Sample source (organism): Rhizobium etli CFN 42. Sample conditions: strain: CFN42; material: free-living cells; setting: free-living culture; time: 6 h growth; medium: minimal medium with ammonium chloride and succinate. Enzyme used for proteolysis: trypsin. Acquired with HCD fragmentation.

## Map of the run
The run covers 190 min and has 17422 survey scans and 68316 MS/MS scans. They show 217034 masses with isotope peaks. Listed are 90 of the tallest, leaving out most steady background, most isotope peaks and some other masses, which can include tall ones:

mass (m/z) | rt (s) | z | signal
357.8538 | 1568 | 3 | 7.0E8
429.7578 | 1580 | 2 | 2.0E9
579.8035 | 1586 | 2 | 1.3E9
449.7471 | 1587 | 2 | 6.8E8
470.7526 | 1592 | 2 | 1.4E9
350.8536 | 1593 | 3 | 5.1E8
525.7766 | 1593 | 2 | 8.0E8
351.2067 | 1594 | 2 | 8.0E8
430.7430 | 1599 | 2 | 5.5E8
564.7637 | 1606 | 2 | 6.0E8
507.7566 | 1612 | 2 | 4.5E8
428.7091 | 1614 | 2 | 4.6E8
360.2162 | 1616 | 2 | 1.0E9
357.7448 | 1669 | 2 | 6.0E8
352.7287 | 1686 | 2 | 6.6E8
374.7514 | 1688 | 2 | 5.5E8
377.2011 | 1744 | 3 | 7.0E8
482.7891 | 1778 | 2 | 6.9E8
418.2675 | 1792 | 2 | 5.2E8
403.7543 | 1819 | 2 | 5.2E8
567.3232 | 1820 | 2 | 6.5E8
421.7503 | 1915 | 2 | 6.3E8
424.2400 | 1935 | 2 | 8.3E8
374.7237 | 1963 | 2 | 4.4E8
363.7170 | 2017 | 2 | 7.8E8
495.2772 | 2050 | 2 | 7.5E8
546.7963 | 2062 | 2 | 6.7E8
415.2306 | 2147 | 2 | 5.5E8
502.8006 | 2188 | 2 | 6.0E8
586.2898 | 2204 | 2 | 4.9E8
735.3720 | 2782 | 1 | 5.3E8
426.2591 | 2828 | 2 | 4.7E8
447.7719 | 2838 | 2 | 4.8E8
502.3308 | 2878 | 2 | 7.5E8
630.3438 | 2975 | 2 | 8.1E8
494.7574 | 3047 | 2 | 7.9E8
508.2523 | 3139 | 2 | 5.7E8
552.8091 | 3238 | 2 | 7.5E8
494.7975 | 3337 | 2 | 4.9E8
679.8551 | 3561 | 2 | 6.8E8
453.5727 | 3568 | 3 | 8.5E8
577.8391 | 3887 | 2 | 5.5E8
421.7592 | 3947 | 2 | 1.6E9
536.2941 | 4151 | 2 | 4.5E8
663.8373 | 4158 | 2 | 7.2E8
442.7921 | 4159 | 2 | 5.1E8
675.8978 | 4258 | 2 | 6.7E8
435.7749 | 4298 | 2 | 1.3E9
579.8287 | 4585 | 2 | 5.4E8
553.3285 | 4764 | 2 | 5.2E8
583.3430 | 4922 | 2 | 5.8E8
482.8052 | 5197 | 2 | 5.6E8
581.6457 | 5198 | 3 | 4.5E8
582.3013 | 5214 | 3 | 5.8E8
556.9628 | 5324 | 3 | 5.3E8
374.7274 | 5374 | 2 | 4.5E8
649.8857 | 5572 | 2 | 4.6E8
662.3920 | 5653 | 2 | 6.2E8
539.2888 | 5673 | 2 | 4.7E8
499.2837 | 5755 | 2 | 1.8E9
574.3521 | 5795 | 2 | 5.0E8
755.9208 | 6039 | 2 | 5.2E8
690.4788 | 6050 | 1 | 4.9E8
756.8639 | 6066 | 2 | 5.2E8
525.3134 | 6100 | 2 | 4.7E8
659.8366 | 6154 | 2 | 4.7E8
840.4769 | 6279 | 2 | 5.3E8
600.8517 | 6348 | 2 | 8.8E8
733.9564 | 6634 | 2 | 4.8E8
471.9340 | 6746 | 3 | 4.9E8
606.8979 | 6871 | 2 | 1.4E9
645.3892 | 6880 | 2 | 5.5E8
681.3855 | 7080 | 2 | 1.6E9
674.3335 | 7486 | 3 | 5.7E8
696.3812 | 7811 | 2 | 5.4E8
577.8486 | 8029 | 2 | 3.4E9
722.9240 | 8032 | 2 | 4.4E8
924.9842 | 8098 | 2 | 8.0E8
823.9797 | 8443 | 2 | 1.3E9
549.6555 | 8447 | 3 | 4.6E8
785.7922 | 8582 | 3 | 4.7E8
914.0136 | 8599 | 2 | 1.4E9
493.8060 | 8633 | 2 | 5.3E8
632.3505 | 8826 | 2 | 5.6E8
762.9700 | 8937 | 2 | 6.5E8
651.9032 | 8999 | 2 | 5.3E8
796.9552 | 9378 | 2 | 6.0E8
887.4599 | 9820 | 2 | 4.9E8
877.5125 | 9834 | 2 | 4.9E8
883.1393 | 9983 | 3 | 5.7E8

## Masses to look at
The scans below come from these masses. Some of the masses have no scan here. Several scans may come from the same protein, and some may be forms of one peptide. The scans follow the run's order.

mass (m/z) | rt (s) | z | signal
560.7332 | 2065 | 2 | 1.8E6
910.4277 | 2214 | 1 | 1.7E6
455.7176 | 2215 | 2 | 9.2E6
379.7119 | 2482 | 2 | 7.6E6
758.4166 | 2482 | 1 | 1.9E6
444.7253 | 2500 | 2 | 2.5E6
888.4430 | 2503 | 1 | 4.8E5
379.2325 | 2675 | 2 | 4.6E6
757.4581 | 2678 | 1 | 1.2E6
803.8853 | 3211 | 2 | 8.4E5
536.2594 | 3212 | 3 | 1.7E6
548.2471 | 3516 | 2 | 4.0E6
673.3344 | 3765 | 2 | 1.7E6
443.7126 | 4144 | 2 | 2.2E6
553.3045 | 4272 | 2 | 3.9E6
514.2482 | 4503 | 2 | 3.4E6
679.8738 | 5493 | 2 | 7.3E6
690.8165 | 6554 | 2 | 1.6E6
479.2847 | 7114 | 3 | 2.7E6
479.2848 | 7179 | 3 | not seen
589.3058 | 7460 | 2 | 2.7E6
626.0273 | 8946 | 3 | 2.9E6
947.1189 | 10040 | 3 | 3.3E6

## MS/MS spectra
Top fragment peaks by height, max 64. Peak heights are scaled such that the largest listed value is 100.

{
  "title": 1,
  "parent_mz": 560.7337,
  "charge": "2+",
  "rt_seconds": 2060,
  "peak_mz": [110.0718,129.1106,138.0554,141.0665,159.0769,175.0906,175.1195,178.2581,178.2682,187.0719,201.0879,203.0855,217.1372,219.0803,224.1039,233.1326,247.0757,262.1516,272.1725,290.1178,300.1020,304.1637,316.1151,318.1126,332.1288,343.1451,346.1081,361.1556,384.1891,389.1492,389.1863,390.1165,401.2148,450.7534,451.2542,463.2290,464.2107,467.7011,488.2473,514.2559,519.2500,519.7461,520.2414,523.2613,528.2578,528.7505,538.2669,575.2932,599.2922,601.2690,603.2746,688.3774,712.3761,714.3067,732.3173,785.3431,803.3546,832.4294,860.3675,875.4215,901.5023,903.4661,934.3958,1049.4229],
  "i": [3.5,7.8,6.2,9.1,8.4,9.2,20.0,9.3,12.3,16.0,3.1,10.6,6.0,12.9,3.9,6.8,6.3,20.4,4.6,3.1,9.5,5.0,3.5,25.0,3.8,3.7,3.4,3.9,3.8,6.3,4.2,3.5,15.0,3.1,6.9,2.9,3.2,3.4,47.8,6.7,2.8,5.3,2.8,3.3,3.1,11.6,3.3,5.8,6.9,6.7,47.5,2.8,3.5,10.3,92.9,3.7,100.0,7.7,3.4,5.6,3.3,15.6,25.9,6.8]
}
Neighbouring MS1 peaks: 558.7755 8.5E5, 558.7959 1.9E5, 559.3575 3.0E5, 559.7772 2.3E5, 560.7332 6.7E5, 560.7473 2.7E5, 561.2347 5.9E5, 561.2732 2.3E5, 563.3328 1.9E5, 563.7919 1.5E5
Assignments: 175.1195 y1 | 304.1637 y2 | 401.2148 y3 | 488.2473 y4 | 603.2746 y5 | 732.3173 y6 | 803.3546 y7 | 934.3958 y8 | 467.7011 y8 2+ | 1049.4229 y9 | 187.0719 b2 | 318.1126 b3 | 389.1492 b4 | 384.1891 y3-NH3 | 714.3067 y6-H2O | 785.3431 y7-H2O | 300.1020 b3-H2O | 159.0769 a2 | 290.1178 a3 | 361.1556 a4 | 175.0906 int. MA-CO | 201.0879 int. AE | 203.0855 int. MA | 219.0803 int. DM-CO | 247.0757 int. DM | 316.1151 int. AED | 332.1288 int. MAE
Putative peptide: ADMAEDSPER
How sure: very strong
From: histidine kinase (RHE_CH02412, Q2K7J6)

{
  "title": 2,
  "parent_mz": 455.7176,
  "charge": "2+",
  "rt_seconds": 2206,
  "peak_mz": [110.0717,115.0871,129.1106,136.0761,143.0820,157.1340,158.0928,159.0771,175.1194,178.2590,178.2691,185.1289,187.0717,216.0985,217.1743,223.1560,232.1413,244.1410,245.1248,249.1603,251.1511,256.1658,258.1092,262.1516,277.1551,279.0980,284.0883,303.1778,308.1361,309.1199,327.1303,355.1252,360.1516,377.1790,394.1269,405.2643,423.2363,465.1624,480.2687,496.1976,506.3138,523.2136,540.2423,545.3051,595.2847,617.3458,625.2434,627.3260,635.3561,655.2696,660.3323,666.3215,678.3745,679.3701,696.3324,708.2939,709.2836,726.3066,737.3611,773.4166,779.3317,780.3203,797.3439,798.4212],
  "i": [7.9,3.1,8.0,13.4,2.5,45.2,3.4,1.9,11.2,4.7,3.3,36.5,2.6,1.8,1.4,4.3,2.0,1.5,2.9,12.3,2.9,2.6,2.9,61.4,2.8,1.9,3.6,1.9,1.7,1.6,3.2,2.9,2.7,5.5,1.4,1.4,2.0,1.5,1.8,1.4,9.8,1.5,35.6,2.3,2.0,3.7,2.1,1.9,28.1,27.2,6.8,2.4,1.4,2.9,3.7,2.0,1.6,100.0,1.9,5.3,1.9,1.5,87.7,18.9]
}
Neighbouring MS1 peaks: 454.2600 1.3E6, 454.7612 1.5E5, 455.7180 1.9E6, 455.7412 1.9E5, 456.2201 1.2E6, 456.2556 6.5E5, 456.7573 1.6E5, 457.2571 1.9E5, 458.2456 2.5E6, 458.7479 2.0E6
Assignments: 175.1194 y1 | 262.1516 y2 | 377.1790 y3 | 540.2423 y4 | 655.2696 y5 | 726.3066 y6 | 797.3439 y7 | 185.1289 b2 | 256.1658 b3 | 158.0928 y1-NH3 | 244.1410 y2-H2O | 245.1248 y2-NH3 | 360.1516 y3-NH3 | 523.2136 y4-NH3 | 708.2939 y6-H2O | 709.2836 y6-NH3 | 779.3317 y7-H2O | 780.3203 y7-NH3 | 157.1340 a2 | 115.0871 int. AA-CO | 143.0820 int. AA | 159.0771 int. AD-CO | 187.0717 int. AD | 258.1092 int. AAD | 279.0980 int. DY | 394.1269 int. DYD | 465.1624 int. ADYD | 136.0761 Imm-Y
Putative peptide: IAADYDSR
How sure: very strong
From: Hypothetical conserved protein (RHE_CH01283, Q2KAP8)

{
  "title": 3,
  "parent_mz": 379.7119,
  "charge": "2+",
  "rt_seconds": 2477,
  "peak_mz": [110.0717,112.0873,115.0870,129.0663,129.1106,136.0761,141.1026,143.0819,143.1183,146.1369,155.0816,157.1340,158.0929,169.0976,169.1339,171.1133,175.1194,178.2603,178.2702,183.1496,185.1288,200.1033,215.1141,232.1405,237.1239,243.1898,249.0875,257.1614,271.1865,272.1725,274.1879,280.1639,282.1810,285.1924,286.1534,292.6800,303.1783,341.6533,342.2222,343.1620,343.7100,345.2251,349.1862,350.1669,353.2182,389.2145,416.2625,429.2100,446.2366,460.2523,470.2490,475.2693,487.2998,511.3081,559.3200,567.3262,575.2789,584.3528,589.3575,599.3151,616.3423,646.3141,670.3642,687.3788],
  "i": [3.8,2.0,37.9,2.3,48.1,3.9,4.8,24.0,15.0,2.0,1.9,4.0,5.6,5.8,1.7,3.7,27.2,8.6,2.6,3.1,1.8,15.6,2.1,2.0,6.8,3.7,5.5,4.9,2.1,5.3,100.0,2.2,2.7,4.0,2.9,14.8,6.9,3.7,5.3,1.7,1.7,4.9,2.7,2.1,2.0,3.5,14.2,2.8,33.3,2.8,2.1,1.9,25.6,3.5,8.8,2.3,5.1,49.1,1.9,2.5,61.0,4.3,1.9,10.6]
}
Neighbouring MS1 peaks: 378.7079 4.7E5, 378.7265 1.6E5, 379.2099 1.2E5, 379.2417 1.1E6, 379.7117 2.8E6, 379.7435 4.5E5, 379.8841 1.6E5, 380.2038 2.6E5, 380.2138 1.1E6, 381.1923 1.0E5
Assignments: 175.1194 y1 | 274.1879 y2 | 389.2145 y3 | 446.2366 y4 | 559.3200 y5 | 280.1639 y5 2+ | 616.3423 y6 | 687.3788 y7 | 143.0819 b2 | 200.1033 b3 | 158.0929 y1-NH3 | 257.1614 y2-NH3 | 429.2100 y4-NH3 | 599.3151 y6-NH3 | 115.0870 a2 | 129.0663 int. AG | 143.1183 int. GL-CO | 171.1133 int. GL | 343.1620 int. GLGD | 112.0873 Imm-R-NH3
Putative peptide: AAGLGDVR
How sure: very strong
From: Glycerol-3-phosphate acyltransferase (plsY, Q2K9P7)

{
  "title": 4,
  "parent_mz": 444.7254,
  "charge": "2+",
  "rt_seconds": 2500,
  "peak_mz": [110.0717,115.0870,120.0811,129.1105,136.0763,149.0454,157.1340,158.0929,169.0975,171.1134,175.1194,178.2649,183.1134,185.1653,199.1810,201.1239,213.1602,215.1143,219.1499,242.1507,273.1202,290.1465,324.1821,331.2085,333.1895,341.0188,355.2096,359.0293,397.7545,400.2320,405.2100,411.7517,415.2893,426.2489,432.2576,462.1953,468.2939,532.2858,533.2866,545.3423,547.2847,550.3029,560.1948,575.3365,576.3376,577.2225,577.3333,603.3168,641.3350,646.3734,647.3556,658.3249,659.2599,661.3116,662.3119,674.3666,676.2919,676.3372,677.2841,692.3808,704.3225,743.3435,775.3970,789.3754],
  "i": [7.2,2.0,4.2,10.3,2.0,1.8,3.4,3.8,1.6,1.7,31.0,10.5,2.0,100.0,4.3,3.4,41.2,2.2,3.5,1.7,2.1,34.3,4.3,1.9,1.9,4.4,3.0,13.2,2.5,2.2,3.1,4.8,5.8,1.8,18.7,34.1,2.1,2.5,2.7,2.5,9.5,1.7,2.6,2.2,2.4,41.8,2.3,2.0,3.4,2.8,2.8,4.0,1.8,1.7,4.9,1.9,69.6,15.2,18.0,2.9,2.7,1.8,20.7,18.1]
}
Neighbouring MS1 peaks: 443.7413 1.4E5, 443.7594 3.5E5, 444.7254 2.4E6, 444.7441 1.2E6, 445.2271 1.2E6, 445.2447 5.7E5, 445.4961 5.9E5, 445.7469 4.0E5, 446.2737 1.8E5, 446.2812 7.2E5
Assignments: 175.1194 y1 | 290.1465 y2 | 462.1953 y4 | 577.2225 y5 | 676.2919 y6 | 789.3754 y7 | 213.1602 b2 | 158.0929 y1-NH3 | 273.1202 y2-NH3 | 560.1948 y5-NH3 | 659.2599 y6-NH3 | 185.1653 a2
Putative peptide: VLVDGDDR
How sure: strong
Other candidates: VIVDGDDR [very weak]
Leucine and isoleucine cannot be told apart here.
From: Sugar epimerase protein (RHE_PE00448, Q2JZY3)

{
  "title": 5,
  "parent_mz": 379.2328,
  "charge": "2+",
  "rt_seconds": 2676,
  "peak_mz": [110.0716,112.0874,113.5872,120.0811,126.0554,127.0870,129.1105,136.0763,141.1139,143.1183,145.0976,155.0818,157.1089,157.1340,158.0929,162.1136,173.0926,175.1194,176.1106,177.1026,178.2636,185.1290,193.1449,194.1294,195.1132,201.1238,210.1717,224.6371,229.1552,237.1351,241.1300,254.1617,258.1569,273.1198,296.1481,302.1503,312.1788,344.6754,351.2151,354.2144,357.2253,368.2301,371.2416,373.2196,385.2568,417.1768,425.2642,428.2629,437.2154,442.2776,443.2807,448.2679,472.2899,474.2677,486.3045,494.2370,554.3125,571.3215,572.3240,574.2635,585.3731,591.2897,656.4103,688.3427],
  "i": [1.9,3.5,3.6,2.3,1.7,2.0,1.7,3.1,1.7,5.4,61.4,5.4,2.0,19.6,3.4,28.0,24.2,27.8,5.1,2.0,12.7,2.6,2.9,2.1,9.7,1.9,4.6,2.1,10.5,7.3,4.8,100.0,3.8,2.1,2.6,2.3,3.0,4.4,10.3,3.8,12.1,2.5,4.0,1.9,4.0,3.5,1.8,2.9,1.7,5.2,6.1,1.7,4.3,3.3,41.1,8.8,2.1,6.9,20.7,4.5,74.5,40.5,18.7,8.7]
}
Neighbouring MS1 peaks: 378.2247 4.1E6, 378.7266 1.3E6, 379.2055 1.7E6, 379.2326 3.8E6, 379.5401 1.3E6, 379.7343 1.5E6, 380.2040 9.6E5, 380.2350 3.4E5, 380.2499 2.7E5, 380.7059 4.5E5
Assignments: 229.1552 y2 | 385.2568 y3 | 486.3045 y4 | 585.3731 y5 | 656.4103 y6 | 173.0926 b2 | 368.2301 y3-NH3 | 155.0818 b2-H2O | 145.0976 a2 | 357.2253 int. VTR | 428.2629 int. AVTR | 112.0874 Imm-R-NH3
Putative peptide: TAVTRPL
How sure: strong
Other candidates: TAVTRPI [very weak]
Leucine and isoleucine cannot be told apart here.
From: Hypothetical conserved protein (RHE_CH01283, Q2KAP8)
Likely also present: RPPPPPGFDR, 3+, precursor 379.21. Ions: 175.1194 y1 | 254.1617 b2 | 351.2151 b3 | 437.2154 y3 | 448.2679 b4 | 494.2370 y4 | 591.2897 y5 | 688.3427 y6

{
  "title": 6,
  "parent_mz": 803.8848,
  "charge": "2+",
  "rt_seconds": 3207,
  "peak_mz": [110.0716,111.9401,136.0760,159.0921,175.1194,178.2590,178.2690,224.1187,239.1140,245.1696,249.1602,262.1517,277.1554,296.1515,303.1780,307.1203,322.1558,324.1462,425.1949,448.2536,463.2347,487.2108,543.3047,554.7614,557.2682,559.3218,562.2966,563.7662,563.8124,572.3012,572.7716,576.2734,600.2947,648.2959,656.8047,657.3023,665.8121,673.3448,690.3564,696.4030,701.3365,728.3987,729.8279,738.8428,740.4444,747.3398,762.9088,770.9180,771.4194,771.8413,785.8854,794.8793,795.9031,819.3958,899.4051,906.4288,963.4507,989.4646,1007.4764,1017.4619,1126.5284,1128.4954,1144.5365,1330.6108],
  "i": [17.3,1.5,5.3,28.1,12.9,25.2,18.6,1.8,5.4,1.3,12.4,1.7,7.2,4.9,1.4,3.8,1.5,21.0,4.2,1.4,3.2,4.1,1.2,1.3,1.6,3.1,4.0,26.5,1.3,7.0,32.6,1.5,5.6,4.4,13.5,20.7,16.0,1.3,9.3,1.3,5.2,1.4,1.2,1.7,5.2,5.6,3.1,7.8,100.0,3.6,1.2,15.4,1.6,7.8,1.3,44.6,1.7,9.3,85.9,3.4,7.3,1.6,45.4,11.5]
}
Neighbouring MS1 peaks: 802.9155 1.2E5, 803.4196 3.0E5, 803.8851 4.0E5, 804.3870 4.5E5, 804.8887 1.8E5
Assignments: 175.1194 y1 | 448.2536 y4 | 562.2966 y5 | 690.3564 y6 | 819.3958 y7 | 906.4288 y8 | 1007.4764 y9 | 1144.5365 y10 | 572.7716 y10 2+ | 1330.6108 y11 | 665.8121 y11 2+ | 747.3398 y12 2+ | 277.1554 b2 | 463.2347 b3 | 600.2947 b4 | 701.3365 b5 | 989.4646 y9-H2O | 1126.5284 y10-H2O | 563.7662 y10-H2O 2+ | 656.8047 y11-H2O 2+ | 657.3023 y11-NH3 2+ | 899.4051 b7-H2O | 249.1602 a2 | 572.3012 a4 | 673.3448 a5 | 794.8793 precursor-H2O 2+ | 239.1140 int. HT | 296.1515 int. WH-CO | 324.1462 int. WH | 425.1949 int. WHT | 487.2108 int. YWH | 110.0716 Imm-H | 136.0760 Imm-Y | 159.0921 Imm-W
Putative peptide: LYWHTSEQNTTAR
How sure: very strong
From: Probable acetyltransferase protein (RHE_CH00270, Q2KDJ3)

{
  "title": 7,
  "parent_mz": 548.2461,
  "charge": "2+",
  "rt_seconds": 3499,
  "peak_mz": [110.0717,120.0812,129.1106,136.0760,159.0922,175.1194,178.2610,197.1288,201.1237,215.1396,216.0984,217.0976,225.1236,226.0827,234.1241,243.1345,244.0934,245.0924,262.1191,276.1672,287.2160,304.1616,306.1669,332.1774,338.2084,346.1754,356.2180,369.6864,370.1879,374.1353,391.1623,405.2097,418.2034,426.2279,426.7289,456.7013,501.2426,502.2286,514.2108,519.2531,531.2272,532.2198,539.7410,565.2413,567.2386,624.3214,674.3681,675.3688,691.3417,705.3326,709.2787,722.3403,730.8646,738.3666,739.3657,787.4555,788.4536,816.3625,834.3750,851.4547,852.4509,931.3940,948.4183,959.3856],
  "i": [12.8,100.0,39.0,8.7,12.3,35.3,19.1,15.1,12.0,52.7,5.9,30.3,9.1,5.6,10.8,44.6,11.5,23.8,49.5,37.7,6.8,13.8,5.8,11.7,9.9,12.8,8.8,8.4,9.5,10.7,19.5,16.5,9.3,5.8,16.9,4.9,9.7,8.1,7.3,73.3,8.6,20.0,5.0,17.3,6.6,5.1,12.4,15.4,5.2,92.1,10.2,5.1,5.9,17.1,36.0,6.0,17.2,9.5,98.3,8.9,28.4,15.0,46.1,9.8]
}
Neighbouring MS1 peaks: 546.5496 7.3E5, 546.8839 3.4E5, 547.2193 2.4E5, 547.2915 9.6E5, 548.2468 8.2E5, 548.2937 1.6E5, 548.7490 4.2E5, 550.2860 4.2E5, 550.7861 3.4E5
Assignments: 175.1194 y1 | 276.1672 y2 | 405.2097 y3 | 519.2531 y4 | 705.3326 y5 | 834.3750 y6 | 948.4183 y7 | 262.1191 b2 | 391.1623 b3 | 501.2426 y4-H2O | 502.2286 y4-NH3 | 816.3625 y6-H2O | 931.3940 y7-NH3 | 245.0924 b2-NH3 | 374.1353 b3-NH3 | 234.1241 a2 | 216.0984 int. NE-CO | 226.0827 int. NE-H2O | 244.0934 int. NE | 120.0812 Imm-F | 159.0922 Imm-W
Putative peptide: FNEWNETR
How sure: very strong
From: Sugar epimerase protein (RHE_PE00448, Q2JZY3)

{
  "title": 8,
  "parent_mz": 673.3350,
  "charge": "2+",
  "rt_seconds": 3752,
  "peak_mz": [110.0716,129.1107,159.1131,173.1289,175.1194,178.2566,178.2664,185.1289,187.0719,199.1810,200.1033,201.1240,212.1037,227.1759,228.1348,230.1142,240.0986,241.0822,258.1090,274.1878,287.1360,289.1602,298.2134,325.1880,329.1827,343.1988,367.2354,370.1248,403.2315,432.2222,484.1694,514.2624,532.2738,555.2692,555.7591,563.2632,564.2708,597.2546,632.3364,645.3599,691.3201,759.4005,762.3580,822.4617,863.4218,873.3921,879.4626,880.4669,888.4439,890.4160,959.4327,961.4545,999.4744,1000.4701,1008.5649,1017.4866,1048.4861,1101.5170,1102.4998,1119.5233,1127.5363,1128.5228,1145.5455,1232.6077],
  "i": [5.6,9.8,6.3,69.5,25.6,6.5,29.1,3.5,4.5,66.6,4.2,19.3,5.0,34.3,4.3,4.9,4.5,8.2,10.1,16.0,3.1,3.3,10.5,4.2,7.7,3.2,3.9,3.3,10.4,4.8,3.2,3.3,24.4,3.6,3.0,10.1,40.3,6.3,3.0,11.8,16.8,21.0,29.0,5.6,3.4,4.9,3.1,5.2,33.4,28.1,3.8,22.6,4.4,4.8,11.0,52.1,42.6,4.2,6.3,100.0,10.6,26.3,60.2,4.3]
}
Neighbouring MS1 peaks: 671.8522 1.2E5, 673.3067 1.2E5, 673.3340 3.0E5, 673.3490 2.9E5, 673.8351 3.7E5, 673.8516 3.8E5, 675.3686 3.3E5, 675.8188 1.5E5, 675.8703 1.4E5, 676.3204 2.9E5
Assignments: 175.1194 y1 | 274.1878 y2 | 403.2315 y3 | 532.2738 y4 | 645.3599 y5 | 759.4005 y6 | 888.4439 y7 | 1017.4866 y8 | 1145.5455 y9 | 201.1240 b2 | 329.1827 b3 | 514.2624 y4-H2O | 999.4744 y8-H2O | 1127.5363 y9-H2O | 1128.5228 y9-NH3 | 564.2708 y9-H2O 2+ | 173.1289 a2 | 228.1348 int. VQ | 230.1142 int. QE-CO | 240.0986 int. QE-H2O | 258.1090 int. QE | 1000.4701 y8-H2O isotope
Putative peptide: TVQEENLEEVR
How sure: very strong
From: Hypothetical conserved protein (RHE_CH01283, Q2KAP8)

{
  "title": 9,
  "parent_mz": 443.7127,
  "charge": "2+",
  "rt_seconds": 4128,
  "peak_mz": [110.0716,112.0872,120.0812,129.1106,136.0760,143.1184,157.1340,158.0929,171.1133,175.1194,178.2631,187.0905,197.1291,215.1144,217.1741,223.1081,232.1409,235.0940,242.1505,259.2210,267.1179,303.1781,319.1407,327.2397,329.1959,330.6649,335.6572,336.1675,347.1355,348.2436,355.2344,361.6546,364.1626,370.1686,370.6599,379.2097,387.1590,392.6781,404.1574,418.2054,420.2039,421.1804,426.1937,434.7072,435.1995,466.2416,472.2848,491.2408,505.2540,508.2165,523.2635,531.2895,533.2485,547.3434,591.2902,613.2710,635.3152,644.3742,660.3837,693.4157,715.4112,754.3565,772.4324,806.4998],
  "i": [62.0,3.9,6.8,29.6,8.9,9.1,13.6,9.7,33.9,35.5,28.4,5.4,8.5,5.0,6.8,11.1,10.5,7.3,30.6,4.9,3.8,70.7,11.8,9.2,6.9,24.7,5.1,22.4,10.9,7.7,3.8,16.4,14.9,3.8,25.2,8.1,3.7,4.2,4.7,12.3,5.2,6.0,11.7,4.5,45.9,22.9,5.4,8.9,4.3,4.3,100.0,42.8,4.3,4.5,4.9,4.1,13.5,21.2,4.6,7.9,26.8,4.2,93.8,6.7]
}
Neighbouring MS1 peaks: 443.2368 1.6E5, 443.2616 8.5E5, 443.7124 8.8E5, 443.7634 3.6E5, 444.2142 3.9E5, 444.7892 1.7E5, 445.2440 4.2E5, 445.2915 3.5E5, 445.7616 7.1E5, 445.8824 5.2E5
Assignments: none
Putative peptide: none found

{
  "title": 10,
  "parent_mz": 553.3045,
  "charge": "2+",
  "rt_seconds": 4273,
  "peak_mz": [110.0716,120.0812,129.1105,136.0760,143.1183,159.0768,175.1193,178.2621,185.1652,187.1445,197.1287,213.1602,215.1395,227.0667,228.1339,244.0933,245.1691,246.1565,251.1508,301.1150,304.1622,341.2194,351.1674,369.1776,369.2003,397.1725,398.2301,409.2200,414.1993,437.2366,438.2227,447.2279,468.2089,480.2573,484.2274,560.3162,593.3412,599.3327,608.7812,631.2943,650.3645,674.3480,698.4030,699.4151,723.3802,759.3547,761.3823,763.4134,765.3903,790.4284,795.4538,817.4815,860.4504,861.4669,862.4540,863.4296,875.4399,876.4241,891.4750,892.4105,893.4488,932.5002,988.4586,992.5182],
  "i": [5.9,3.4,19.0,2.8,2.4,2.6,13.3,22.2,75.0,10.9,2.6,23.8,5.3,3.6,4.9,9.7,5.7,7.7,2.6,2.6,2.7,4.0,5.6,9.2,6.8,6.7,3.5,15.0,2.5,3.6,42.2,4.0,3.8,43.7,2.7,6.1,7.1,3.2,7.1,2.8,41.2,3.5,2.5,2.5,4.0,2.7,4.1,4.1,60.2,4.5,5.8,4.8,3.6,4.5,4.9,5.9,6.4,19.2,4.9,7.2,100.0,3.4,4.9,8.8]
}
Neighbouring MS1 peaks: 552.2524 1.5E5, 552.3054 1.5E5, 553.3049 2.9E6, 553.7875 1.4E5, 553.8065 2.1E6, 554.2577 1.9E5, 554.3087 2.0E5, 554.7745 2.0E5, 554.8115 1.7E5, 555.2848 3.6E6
Assignments: 175.1193 y1 | 246.1565 y2 | 409.2200 y3 | 480.2573 y4 | 593.3412 y5 | 650.3645 y6 | 765.3903 y7 | 893.4488 y8 | 447.2279 y8 2+ | 992.5182 y9 | 213.1602 b2 | 341.2194 b3 | 860.4504 b8 | 875.4399 y8-H2O | 876.4241 y8-NH3 | 438.2227 y8-H2O 2+ | 185.1652 a2 | 228.1339 int. VQ | 244.0933 int. QD | 301.1150 int. QDG | 414.1993 int. QDGI | 136.0760 Imm-Y
Putative peptide: LVQDGIAYAR
How sure: very strong
From: histidine kinase (RHE_CH02412, Q2K7J6)

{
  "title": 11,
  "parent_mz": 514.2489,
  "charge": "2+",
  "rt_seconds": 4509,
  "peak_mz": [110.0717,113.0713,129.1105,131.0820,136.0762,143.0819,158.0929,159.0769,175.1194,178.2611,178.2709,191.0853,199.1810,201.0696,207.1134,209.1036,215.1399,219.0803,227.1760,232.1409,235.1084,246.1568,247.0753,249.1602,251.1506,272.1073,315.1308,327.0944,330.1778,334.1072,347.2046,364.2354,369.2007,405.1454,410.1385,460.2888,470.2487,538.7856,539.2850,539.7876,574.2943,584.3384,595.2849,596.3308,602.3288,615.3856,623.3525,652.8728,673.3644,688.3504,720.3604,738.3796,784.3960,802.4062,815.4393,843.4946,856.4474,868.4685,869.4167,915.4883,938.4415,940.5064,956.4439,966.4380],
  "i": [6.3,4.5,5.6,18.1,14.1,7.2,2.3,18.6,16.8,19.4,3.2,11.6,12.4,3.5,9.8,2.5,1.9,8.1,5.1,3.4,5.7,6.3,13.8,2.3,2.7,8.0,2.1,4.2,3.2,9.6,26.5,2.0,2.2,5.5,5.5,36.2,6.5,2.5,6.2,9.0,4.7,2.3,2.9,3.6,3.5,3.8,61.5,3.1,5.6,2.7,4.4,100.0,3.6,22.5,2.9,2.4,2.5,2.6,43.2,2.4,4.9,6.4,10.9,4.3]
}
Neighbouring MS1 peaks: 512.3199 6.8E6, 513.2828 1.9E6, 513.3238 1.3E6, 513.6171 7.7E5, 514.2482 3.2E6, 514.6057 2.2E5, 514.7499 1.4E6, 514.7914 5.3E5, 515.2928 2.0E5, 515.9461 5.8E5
Assignments: 175.1194 y1 | 246.1568 y2 | 347.2046 y3 | 460.2888 y4 | 623.3525 y5 | 738.3796 y6 | 869.4167 y7 | 956.4439 y8 | 159.0769 b2 | 405.1454 b4 | 158.0929 y1-NH3 | 330.1778 y3-NH3 | 938.4415 y8-H2O | 272.1073 b3-H2O | 131.0820 a2 | 191.0853 int. SM-CO | 201.0696 int. SM-H2O | 215.1399 int. LT | 219.0803 int. SM | 247.0753 int. MD | 334.1072 int. SMD | 410.1385 int. MDY | 136.0762 Imm-Y
Putative peptide: ASMDYLTAR
How sure: very strong
From: Sugar epimerase protein (RHE_PE00448, Q2JZY3)

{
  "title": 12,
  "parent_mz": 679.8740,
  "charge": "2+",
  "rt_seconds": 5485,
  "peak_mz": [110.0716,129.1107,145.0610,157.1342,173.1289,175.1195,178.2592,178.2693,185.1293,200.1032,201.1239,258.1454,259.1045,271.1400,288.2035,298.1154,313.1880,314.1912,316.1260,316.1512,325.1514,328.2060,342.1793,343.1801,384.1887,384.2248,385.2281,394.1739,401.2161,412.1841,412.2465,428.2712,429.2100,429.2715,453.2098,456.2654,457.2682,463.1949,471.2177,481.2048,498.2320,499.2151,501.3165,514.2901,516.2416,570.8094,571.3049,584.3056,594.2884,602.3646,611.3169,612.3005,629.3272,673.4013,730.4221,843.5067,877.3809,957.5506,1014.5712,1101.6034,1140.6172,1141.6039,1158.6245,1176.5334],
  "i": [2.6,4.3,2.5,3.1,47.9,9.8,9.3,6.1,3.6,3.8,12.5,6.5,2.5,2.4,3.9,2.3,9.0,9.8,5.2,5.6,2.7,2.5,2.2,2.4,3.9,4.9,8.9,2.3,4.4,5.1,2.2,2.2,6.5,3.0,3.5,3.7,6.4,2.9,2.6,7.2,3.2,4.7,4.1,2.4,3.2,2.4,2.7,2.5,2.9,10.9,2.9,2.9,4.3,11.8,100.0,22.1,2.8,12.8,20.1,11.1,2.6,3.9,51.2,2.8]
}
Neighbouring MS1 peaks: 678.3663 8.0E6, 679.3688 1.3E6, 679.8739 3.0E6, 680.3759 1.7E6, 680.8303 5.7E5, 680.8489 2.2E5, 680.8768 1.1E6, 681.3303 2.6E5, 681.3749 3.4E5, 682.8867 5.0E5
Assignments: 175.1195 y1 | 288.2035 y2 | 501.3165 y4 | 602.3646 y5 | 673.4013 y6 | 730.4221 y7 | 843.5067 y8 | 957.5506 y9 | 1014.5712 y10 | 1101.6034 y11 | 1158.6245 y12 | 201.1239 b2 | 258.1454 b3 | 516.2416 b6 | 629.3272 b7 | 1140.6172 y12-H2O | 1141.6039 y12-NH3 | 570.8094 y12-H2O 2+ | 571.3049 y12-NH3 2+ | 384.1887 b5-H2O | 498.2320 b6-H2O | 499.2151 b6-NH3 | 611.3169 b7-H2O | 612.3005 b7-NH3 | 173.1289 a2 | 145.0610 int. GS | 259.1045 int. SGN | 316.1260 int. GSGN | 342.1793 int. GNIG
Putative peptide: SIGSGNIGATNVLR
How sure: very strong
From: Glycerol-3-phosphate acyltransferase (plsY, Q2K9P7)

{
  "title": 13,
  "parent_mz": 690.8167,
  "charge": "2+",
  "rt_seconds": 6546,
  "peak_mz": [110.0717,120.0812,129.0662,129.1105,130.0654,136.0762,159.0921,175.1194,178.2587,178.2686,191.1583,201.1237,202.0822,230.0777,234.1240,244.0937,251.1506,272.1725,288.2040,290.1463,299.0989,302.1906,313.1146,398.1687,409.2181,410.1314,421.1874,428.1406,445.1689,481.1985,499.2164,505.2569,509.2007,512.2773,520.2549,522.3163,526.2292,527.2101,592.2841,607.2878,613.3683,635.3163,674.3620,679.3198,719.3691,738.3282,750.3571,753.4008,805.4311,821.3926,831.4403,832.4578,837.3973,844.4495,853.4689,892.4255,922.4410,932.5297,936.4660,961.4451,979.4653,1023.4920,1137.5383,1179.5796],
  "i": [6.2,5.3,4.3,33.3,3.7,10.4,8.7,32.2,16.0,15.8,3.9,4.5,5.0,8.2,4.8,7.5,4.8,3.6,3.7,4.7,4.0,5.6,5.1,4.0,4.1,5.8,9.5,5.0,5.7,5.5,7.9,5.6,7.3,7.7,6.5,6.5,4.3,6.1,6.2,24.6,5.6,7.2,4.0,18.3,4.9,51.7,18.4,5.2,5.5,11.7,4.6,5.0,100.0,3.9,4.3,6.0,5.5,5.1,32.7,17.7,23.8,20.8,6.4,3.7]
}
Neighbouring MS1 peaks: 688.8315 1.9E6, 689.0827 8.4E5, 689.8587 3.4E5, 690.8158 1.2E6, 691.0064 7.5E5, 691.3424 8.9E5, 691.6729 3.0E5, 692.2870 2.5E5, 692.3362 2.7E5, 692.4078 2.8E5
Assignments: 175.1194 y1 | 290.1463 y2 | 421.1874 y3 | 520.2549 y4 | 607.2878 y5 | 738.3282 y6 | 837.3973 y7 | 936.4660 y8 | 1023.4920 y9 | 1137.5383 y10 | 129.0662 b2 | 244.0937 b3 | 445.1689 b5 | 428.1406 b5-NH3 | 526.2292 b6-H2O | 527.2101 b6-NH3 | 202.0822 int. NS | 230.0777 int. DN
Putative peptide: GADNSVVMSVMDR
How sure: very strong
From: histidine kinase (RHE_CH02412, Q2K7J6)
Likely also present: LHGTPEWASIGTAASSGC[Carbamidomethyl]IR, 3+, precursor 691.01. Ions: 251.1506 b2 | 288.2040 y2 | 409.2181 b4 | 505.2569 y4 | 592.2841 y5 | 635.3163 b6 | 679.3198 y6 | 750.3571 y7 | 821.3926 b7 | 922.4410 y9 | 979.4653 b9 | 1179.5796 y12

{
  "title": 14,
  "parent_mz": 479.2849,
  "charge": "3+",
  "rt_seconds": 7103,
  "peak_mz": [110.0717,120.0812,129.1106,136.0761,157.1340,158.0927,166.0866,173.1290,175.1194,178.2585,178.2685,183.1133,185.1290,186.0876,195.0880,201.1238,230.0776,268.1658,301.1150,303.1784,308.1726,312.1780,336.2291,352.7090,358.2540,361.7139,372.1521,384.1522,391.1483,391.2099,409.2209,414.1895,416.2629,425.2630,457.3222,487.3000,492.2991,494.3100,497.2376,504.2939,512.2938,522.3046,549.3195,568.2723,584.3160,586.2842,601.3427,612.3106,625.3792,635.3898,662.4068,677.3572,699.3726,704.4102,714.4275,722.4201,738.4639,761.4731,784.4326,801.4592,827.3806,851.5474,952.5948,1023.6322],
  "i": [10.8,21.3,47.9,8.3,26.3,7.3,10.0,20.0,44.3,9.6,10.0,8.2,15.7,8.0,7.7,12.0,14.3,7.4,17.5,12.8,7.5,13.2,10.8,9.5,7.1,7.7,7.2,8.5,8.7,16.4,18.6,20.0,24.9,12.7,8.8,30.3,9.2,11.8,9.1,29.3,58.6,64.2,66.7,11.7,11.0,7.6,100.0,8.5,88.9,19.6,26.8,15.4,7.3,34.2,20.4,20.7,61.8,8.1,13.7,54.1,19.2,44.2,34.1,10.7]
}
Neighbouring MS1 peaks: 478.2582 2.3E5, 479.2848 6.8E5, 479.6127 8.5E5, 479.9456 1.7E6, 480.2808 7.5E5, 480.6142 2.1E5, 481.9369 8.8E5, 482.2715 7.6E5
Assignments: 175.1194 y1 | 303.1784 y2 | 416.2629 y3 | 487.3000 y4 | 601.3427 y5 | 714.4275 y6 | 801.4592 y7 | 195.0880 b2 | 308.1726 b3 | 409.2209 b4 | 522.3046 b5 | 635.3898 b6 | 722.4201 b7 | 361.7139 b7 2+ | 158.0927 y1-NH3 | 584.3160 y5-NH3 | 784.4326 y7-NH3 | 391.2099 b4-H2O | 504.2939 b5-H2O | 704.4102 b7-H2O | 352.7090 b7-H2O 2+ | 494.3100 a5 | 157.1340 int. AL-CO | 173.1290 int. IS-CO | 183.1133 int. IS-H2O | 185.1290 int. AL | 186.0876 int. NA | 201.1238 int. IS | 110.0717 Imm-H
Putative peptide: HGLTIISINALQR
How sure: very strong
From: Sugar epimerase protein (RHE_PE00448, Q2JZY3)

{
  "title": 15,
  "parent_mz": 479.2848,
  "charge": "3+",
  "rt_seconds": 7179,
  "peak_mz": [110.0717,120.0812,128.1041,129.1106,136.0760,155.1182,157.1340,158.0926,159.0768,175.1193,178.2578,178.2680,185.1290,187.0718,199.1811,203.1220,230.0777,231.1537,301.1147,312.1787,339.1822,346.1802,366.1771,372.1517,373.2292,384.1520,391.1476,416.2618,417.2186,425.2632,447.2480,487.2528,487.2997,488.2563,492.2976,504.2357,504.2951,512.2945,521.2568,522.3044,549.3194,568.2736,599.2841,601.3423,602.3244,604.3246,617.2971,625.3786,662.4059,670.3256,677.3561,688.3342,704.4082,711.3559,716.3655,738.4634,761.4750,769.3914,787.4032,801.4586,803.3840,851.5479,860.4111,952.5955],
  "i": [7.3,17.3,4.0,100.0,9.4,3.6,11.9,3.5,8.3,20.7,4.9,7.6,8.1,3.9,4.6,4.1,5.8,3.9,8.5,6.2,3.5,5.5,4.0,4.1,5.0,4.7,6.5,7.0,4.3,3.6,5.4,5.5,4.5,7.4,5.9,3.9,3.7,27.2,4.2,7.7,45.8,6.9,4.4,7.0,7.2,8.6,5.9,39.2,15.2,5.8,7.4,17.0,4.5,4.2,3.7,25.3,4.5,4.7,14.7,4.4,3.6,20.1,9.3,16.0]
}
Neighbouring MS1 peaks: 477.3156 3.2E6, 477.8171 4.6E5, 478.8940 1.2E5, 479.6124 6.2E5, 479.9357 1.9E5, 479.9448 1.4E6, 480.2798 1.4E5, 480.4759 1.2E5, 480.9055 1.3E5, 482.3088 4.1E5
The same precursor as scan 14. The peaks in common include that scan's b5, y1, y3, y4, y5 and y7.
Assignments: 175.1193 y1 | 416.2618 y3 | 487.2997 y4 | 601.3423 y5 | 801.4586 y7 | 522.3044 b5 | 158.0926 y1-NH3 | 504.2951 b5-H2O | 704.4082 b7-H2O | 110.0717 Imm-H
Putative peptide: HGLTIISINALQR
How sure: strong
From: Sugar epimerase protein (RHE_PE00448, Q2JZY3)

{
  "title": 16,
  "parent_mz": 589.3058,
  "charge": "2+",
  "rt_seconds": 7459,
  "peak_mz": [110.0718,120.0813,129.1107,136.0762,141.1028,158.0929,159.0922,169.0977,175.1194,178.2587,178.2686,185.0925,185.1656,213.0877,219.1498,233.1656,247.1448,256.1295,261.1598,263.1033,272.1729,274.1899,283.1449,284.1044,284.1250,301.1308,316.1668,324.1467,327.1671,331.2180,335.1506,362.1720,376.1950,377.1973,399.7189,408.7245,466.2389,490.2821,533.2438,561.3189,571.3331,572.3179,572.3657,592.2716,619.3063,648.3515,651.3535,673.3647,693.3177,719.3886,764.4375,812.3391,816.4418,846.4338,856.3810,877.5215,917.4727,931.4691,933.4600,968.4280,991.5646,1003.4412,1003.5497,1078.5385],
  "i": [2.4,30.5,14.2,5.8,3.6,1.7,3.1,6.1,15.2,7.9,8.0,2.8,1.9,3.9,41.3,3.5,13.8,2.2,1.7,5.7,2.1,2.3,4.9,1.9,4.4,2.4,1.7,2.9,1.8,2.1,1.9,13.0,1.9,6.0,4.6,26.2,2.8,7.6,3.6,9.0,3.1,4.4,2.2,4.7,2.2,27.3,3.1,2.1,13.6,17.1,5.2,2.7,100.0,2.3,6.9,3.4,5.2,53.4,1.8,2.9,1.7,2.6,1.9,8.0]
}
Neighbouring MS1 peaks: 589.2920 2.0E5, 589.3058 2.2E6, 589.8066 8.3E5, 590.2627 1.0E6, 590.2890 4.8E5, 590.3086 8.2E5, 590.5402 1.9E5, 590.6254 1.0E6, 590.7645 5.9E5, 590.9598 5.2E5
Assignments: 175.1194 y1 | 377.1973 y3 | 490.2821 y4 | 561.3189 y5 | 648.3515 y6 | 719.3886 y7 | 816.4418 y8 | 408.7245 y8 2+ | 931.4691 y9 | 466.2389 y9 2+ | 1078.5385 y10 | 247.1448 b2 | 362.1720 b3 | 158.0929 y1-NH3 | 316.1668 y6-NH3 2+ | 399.7189 y8-H2O 2+ | 219.1498 a2 | 141.1028 int. PA-CO | 169.0977 int. PA | 185.0925 int. DP-CO | 213.0877 int. DP | 256.1295 int. PAS | 263.1033 int. FD | 284.1250 int. DPA | 327.1671 int. PASA | 120.0813 Imm-F
Putative peptide: VFDPASAIAMR
How sure: very strong
From: Probable acetyltransferase protein (RHE_CH00270, Q2KDJ3)

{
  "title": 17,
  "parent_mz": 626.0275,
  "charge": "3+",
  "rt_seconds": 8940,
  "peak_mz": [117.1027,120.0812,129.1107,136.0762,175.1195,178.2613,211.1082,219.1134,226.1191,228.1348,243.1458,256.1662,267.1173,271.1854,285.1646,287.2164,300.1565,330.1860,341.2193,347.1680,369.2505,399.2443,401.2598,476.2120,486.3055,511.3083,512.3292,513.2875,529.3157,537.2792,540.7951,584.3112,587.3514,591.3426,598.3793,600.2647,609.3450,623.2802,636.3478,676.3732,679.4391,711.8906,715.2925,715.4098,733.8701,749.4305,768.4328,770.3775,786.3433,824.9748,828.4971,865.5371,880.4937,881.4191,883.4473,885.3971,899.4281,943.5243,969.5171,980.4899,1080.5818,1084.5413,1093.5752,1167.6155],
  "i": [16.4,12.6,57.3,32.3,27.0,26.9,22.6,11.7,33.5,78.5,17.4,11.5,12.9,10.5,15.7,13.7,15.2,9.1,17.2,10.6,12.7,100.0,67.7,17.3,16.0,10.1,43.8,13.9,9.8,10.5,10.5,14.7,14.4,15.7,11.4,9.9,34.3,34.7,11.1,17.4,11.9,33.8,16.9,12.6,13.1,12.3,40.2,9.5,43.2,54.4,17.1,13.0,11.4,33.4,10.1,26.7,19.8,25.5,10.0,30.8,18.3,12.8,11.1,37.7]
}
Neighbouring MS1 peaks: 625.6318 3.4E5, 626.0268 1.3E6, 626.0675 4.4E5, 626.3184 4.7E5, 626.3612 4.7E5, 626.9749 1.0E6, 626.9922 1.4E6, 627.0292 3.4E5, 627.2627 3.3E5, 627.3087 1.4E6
Assignments: 175.1195 y1 | 486.3055 y4 | 587.3514 y5 | 715.4098 y6 | 828.4971 y7 | 943.5243 y8 | 1080.5818 y9 | 540.7951 y9 2+ | 1167.6155 y10 | 584.3112 y10 2+ | 676.3732 y12 2+ | 711.8906 y13 2+ | 768.4328 y14 2+ | 824.9748 y15 2+ | 228.1348 b2 | 341.2193 b3 | 880.4937 y16-NH3 2+ | 211.1082 b2-NH3 | 256.1662 int. LAA | 369.2505 int. ILAA
Putative peptide: VQILAAISHDLQTPITR
How sure: very strong
From: histidine kinase (RHE_CH02412, Q2K7J6)

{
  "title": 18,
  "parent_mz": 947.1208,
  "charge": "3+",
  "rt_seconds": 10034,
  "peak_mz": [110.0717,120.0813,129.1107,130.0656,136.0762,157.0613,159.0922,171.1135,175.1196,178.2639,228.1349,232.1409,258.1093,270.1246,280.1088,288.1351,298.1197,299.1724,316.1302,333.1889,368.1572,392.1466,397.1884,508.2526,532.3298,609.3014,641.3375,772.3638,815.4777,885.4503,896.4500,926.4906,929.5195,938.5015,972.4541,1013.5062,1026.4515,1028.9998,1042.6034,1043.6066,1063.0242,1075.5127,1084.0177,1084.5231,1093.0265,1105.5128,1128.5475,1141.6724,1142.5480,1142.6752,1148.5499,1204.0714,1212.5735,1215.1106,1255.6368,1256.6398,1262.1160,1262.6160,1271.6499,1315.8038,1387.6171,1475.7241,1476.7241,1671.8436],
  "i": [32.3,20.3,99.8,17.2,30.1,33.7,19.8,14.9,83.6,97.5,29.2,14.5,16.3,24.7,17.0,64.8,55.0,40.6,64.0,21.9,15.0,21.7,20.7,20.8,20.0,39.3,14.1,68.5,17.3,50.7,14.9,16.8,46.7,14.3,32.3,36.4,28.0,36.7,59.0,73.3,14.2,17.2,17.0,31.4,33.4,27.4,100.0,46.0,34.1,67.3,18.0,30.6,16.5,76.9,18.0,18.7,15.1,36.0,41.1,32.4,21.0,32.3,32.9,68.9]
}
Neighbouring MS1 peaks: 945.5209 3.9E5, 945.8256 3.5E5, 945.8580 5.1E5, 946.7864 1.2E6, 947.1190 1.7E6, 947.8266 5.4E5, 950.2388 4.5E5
Assignments: none
Putative peptide: none found
A peptide near this m/z would explain some peaks: EWVQEQTEHPVGYLEQLYTFADR, 3+, precursor 946.79. Ions: 175.1196 y1 | 316.1302 b2 | 508.2526 y4 | 609.3014 y5 | 772.3638 y6 | 885.4503 y7 | 1013.5062 y8 | 1142.5480 y9 | 1255.6368 y10 | 1475.7241 y12 | 1671.8436 y14

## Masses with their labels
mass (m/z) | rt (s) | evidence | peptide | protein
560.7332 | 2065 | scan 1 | ADMAEDSPER | histidine kinase (Q2K7J6)
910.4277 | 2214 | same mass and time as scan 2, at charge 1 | IAADYDSR | Hypothetical conserved protein (Q2KAP8)
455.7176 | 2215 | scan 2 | IAADYDSR | Hypothetical conserved protein (Q2KAP8)
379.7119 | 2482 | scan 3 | AAGLGDVR | plsY
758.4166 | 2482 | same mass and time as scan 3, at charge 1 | AAGLGDVR | plsY
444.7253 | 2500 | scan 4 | VLVDGDDR | Sugar epimerase protein (Q2JZY3)
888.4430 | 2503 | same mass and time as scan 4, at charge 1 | VLVDGDDR | Sugar epimerase protein (Q2JZY3)
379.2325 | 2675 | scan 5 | TAVTRPL | Hypothetical conserved protein (Q2KAP8)
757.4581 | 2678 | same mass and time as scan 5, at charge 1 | TAVTRPL | Hypothetical conserved protein (Q2KAP8)
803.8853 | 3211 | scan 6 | LYWHTSEQNTTAR | Probable acetyltransferase protein (Q2KDJ3)
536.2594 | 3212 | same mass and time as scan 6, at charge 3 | LYWHTSEQNTTAR | Probable acetyltransferase protein (Q2KDJ3)
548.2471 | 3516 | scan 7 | FNEWNETR | Sugar epimerase protein (Q2JZY3)
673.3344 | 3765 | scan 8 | TVQEENLEEVR | Hypothetical conserved protein (Q2KAP8)
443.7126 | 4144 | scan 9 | unknown | -
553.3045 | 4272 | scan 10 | LVQDGIAYAR | histidine kinase (Q2K7J6)
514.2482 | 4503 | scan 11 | ASMDYLTAR | Sugar epimerase protein (Q2JZY3)
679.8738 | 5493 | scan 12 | SIGSGNIGATNVLR | plsY
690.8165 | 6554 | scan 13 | GADNSVVMSVMDR | histidine kinase (Q2K7J6)
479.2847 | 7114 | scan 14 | HGLTIISINALQR | Sugar epimerase protein (Q2JZY3)
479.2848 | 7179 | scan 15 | HGLTIISINALQR | Sugar epimerase protein (Q2JZY3)
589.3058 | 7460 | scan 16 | VFDPASAIAMR | Probable acetyltransferase protein (Q2KDJ3)
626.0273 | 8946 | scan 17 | VQILAAISHDLQTPITR | histidine kinase (Q2K7J6)
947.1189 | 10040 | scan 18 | unknown | -

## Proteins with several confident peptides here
- Scans 1, 10, 13 and 17: 4 peptides of histidine kinase (RHE_CH02412, Q2K7J6). These scans cover residues 237-253, 258-267, 280-289 and 363-375 of its 440 residues.
- Scans 2, 5 and 8: 3 peptides of Hypothetical conserved protein (RHE_CH01283, Q2KAP8). These scans cover residues 9-19 and 87-101 of its 101 residues.
- Scans 3 and 12: 2 peptides of Glycerol-3-phosphate acyltransferase (plsY, Q2K9P7). These scans cover residues 37-58 of its 206 residues.
- Scans 4, 7, 11, 14 and 15: 4 peptides of Sugar epimerase protein (RHE_PE00448, Q2JZY3). These scans cover residues 60-80, 214-221 and 261-269 of its 270 residues.
- Scans 6 and 16: 2 peptides of Probable acetyltransferase protein (RHE_CH00270, Q2KDJ3). These scans cover residues 43-53 and 116-128 of its 147 residues.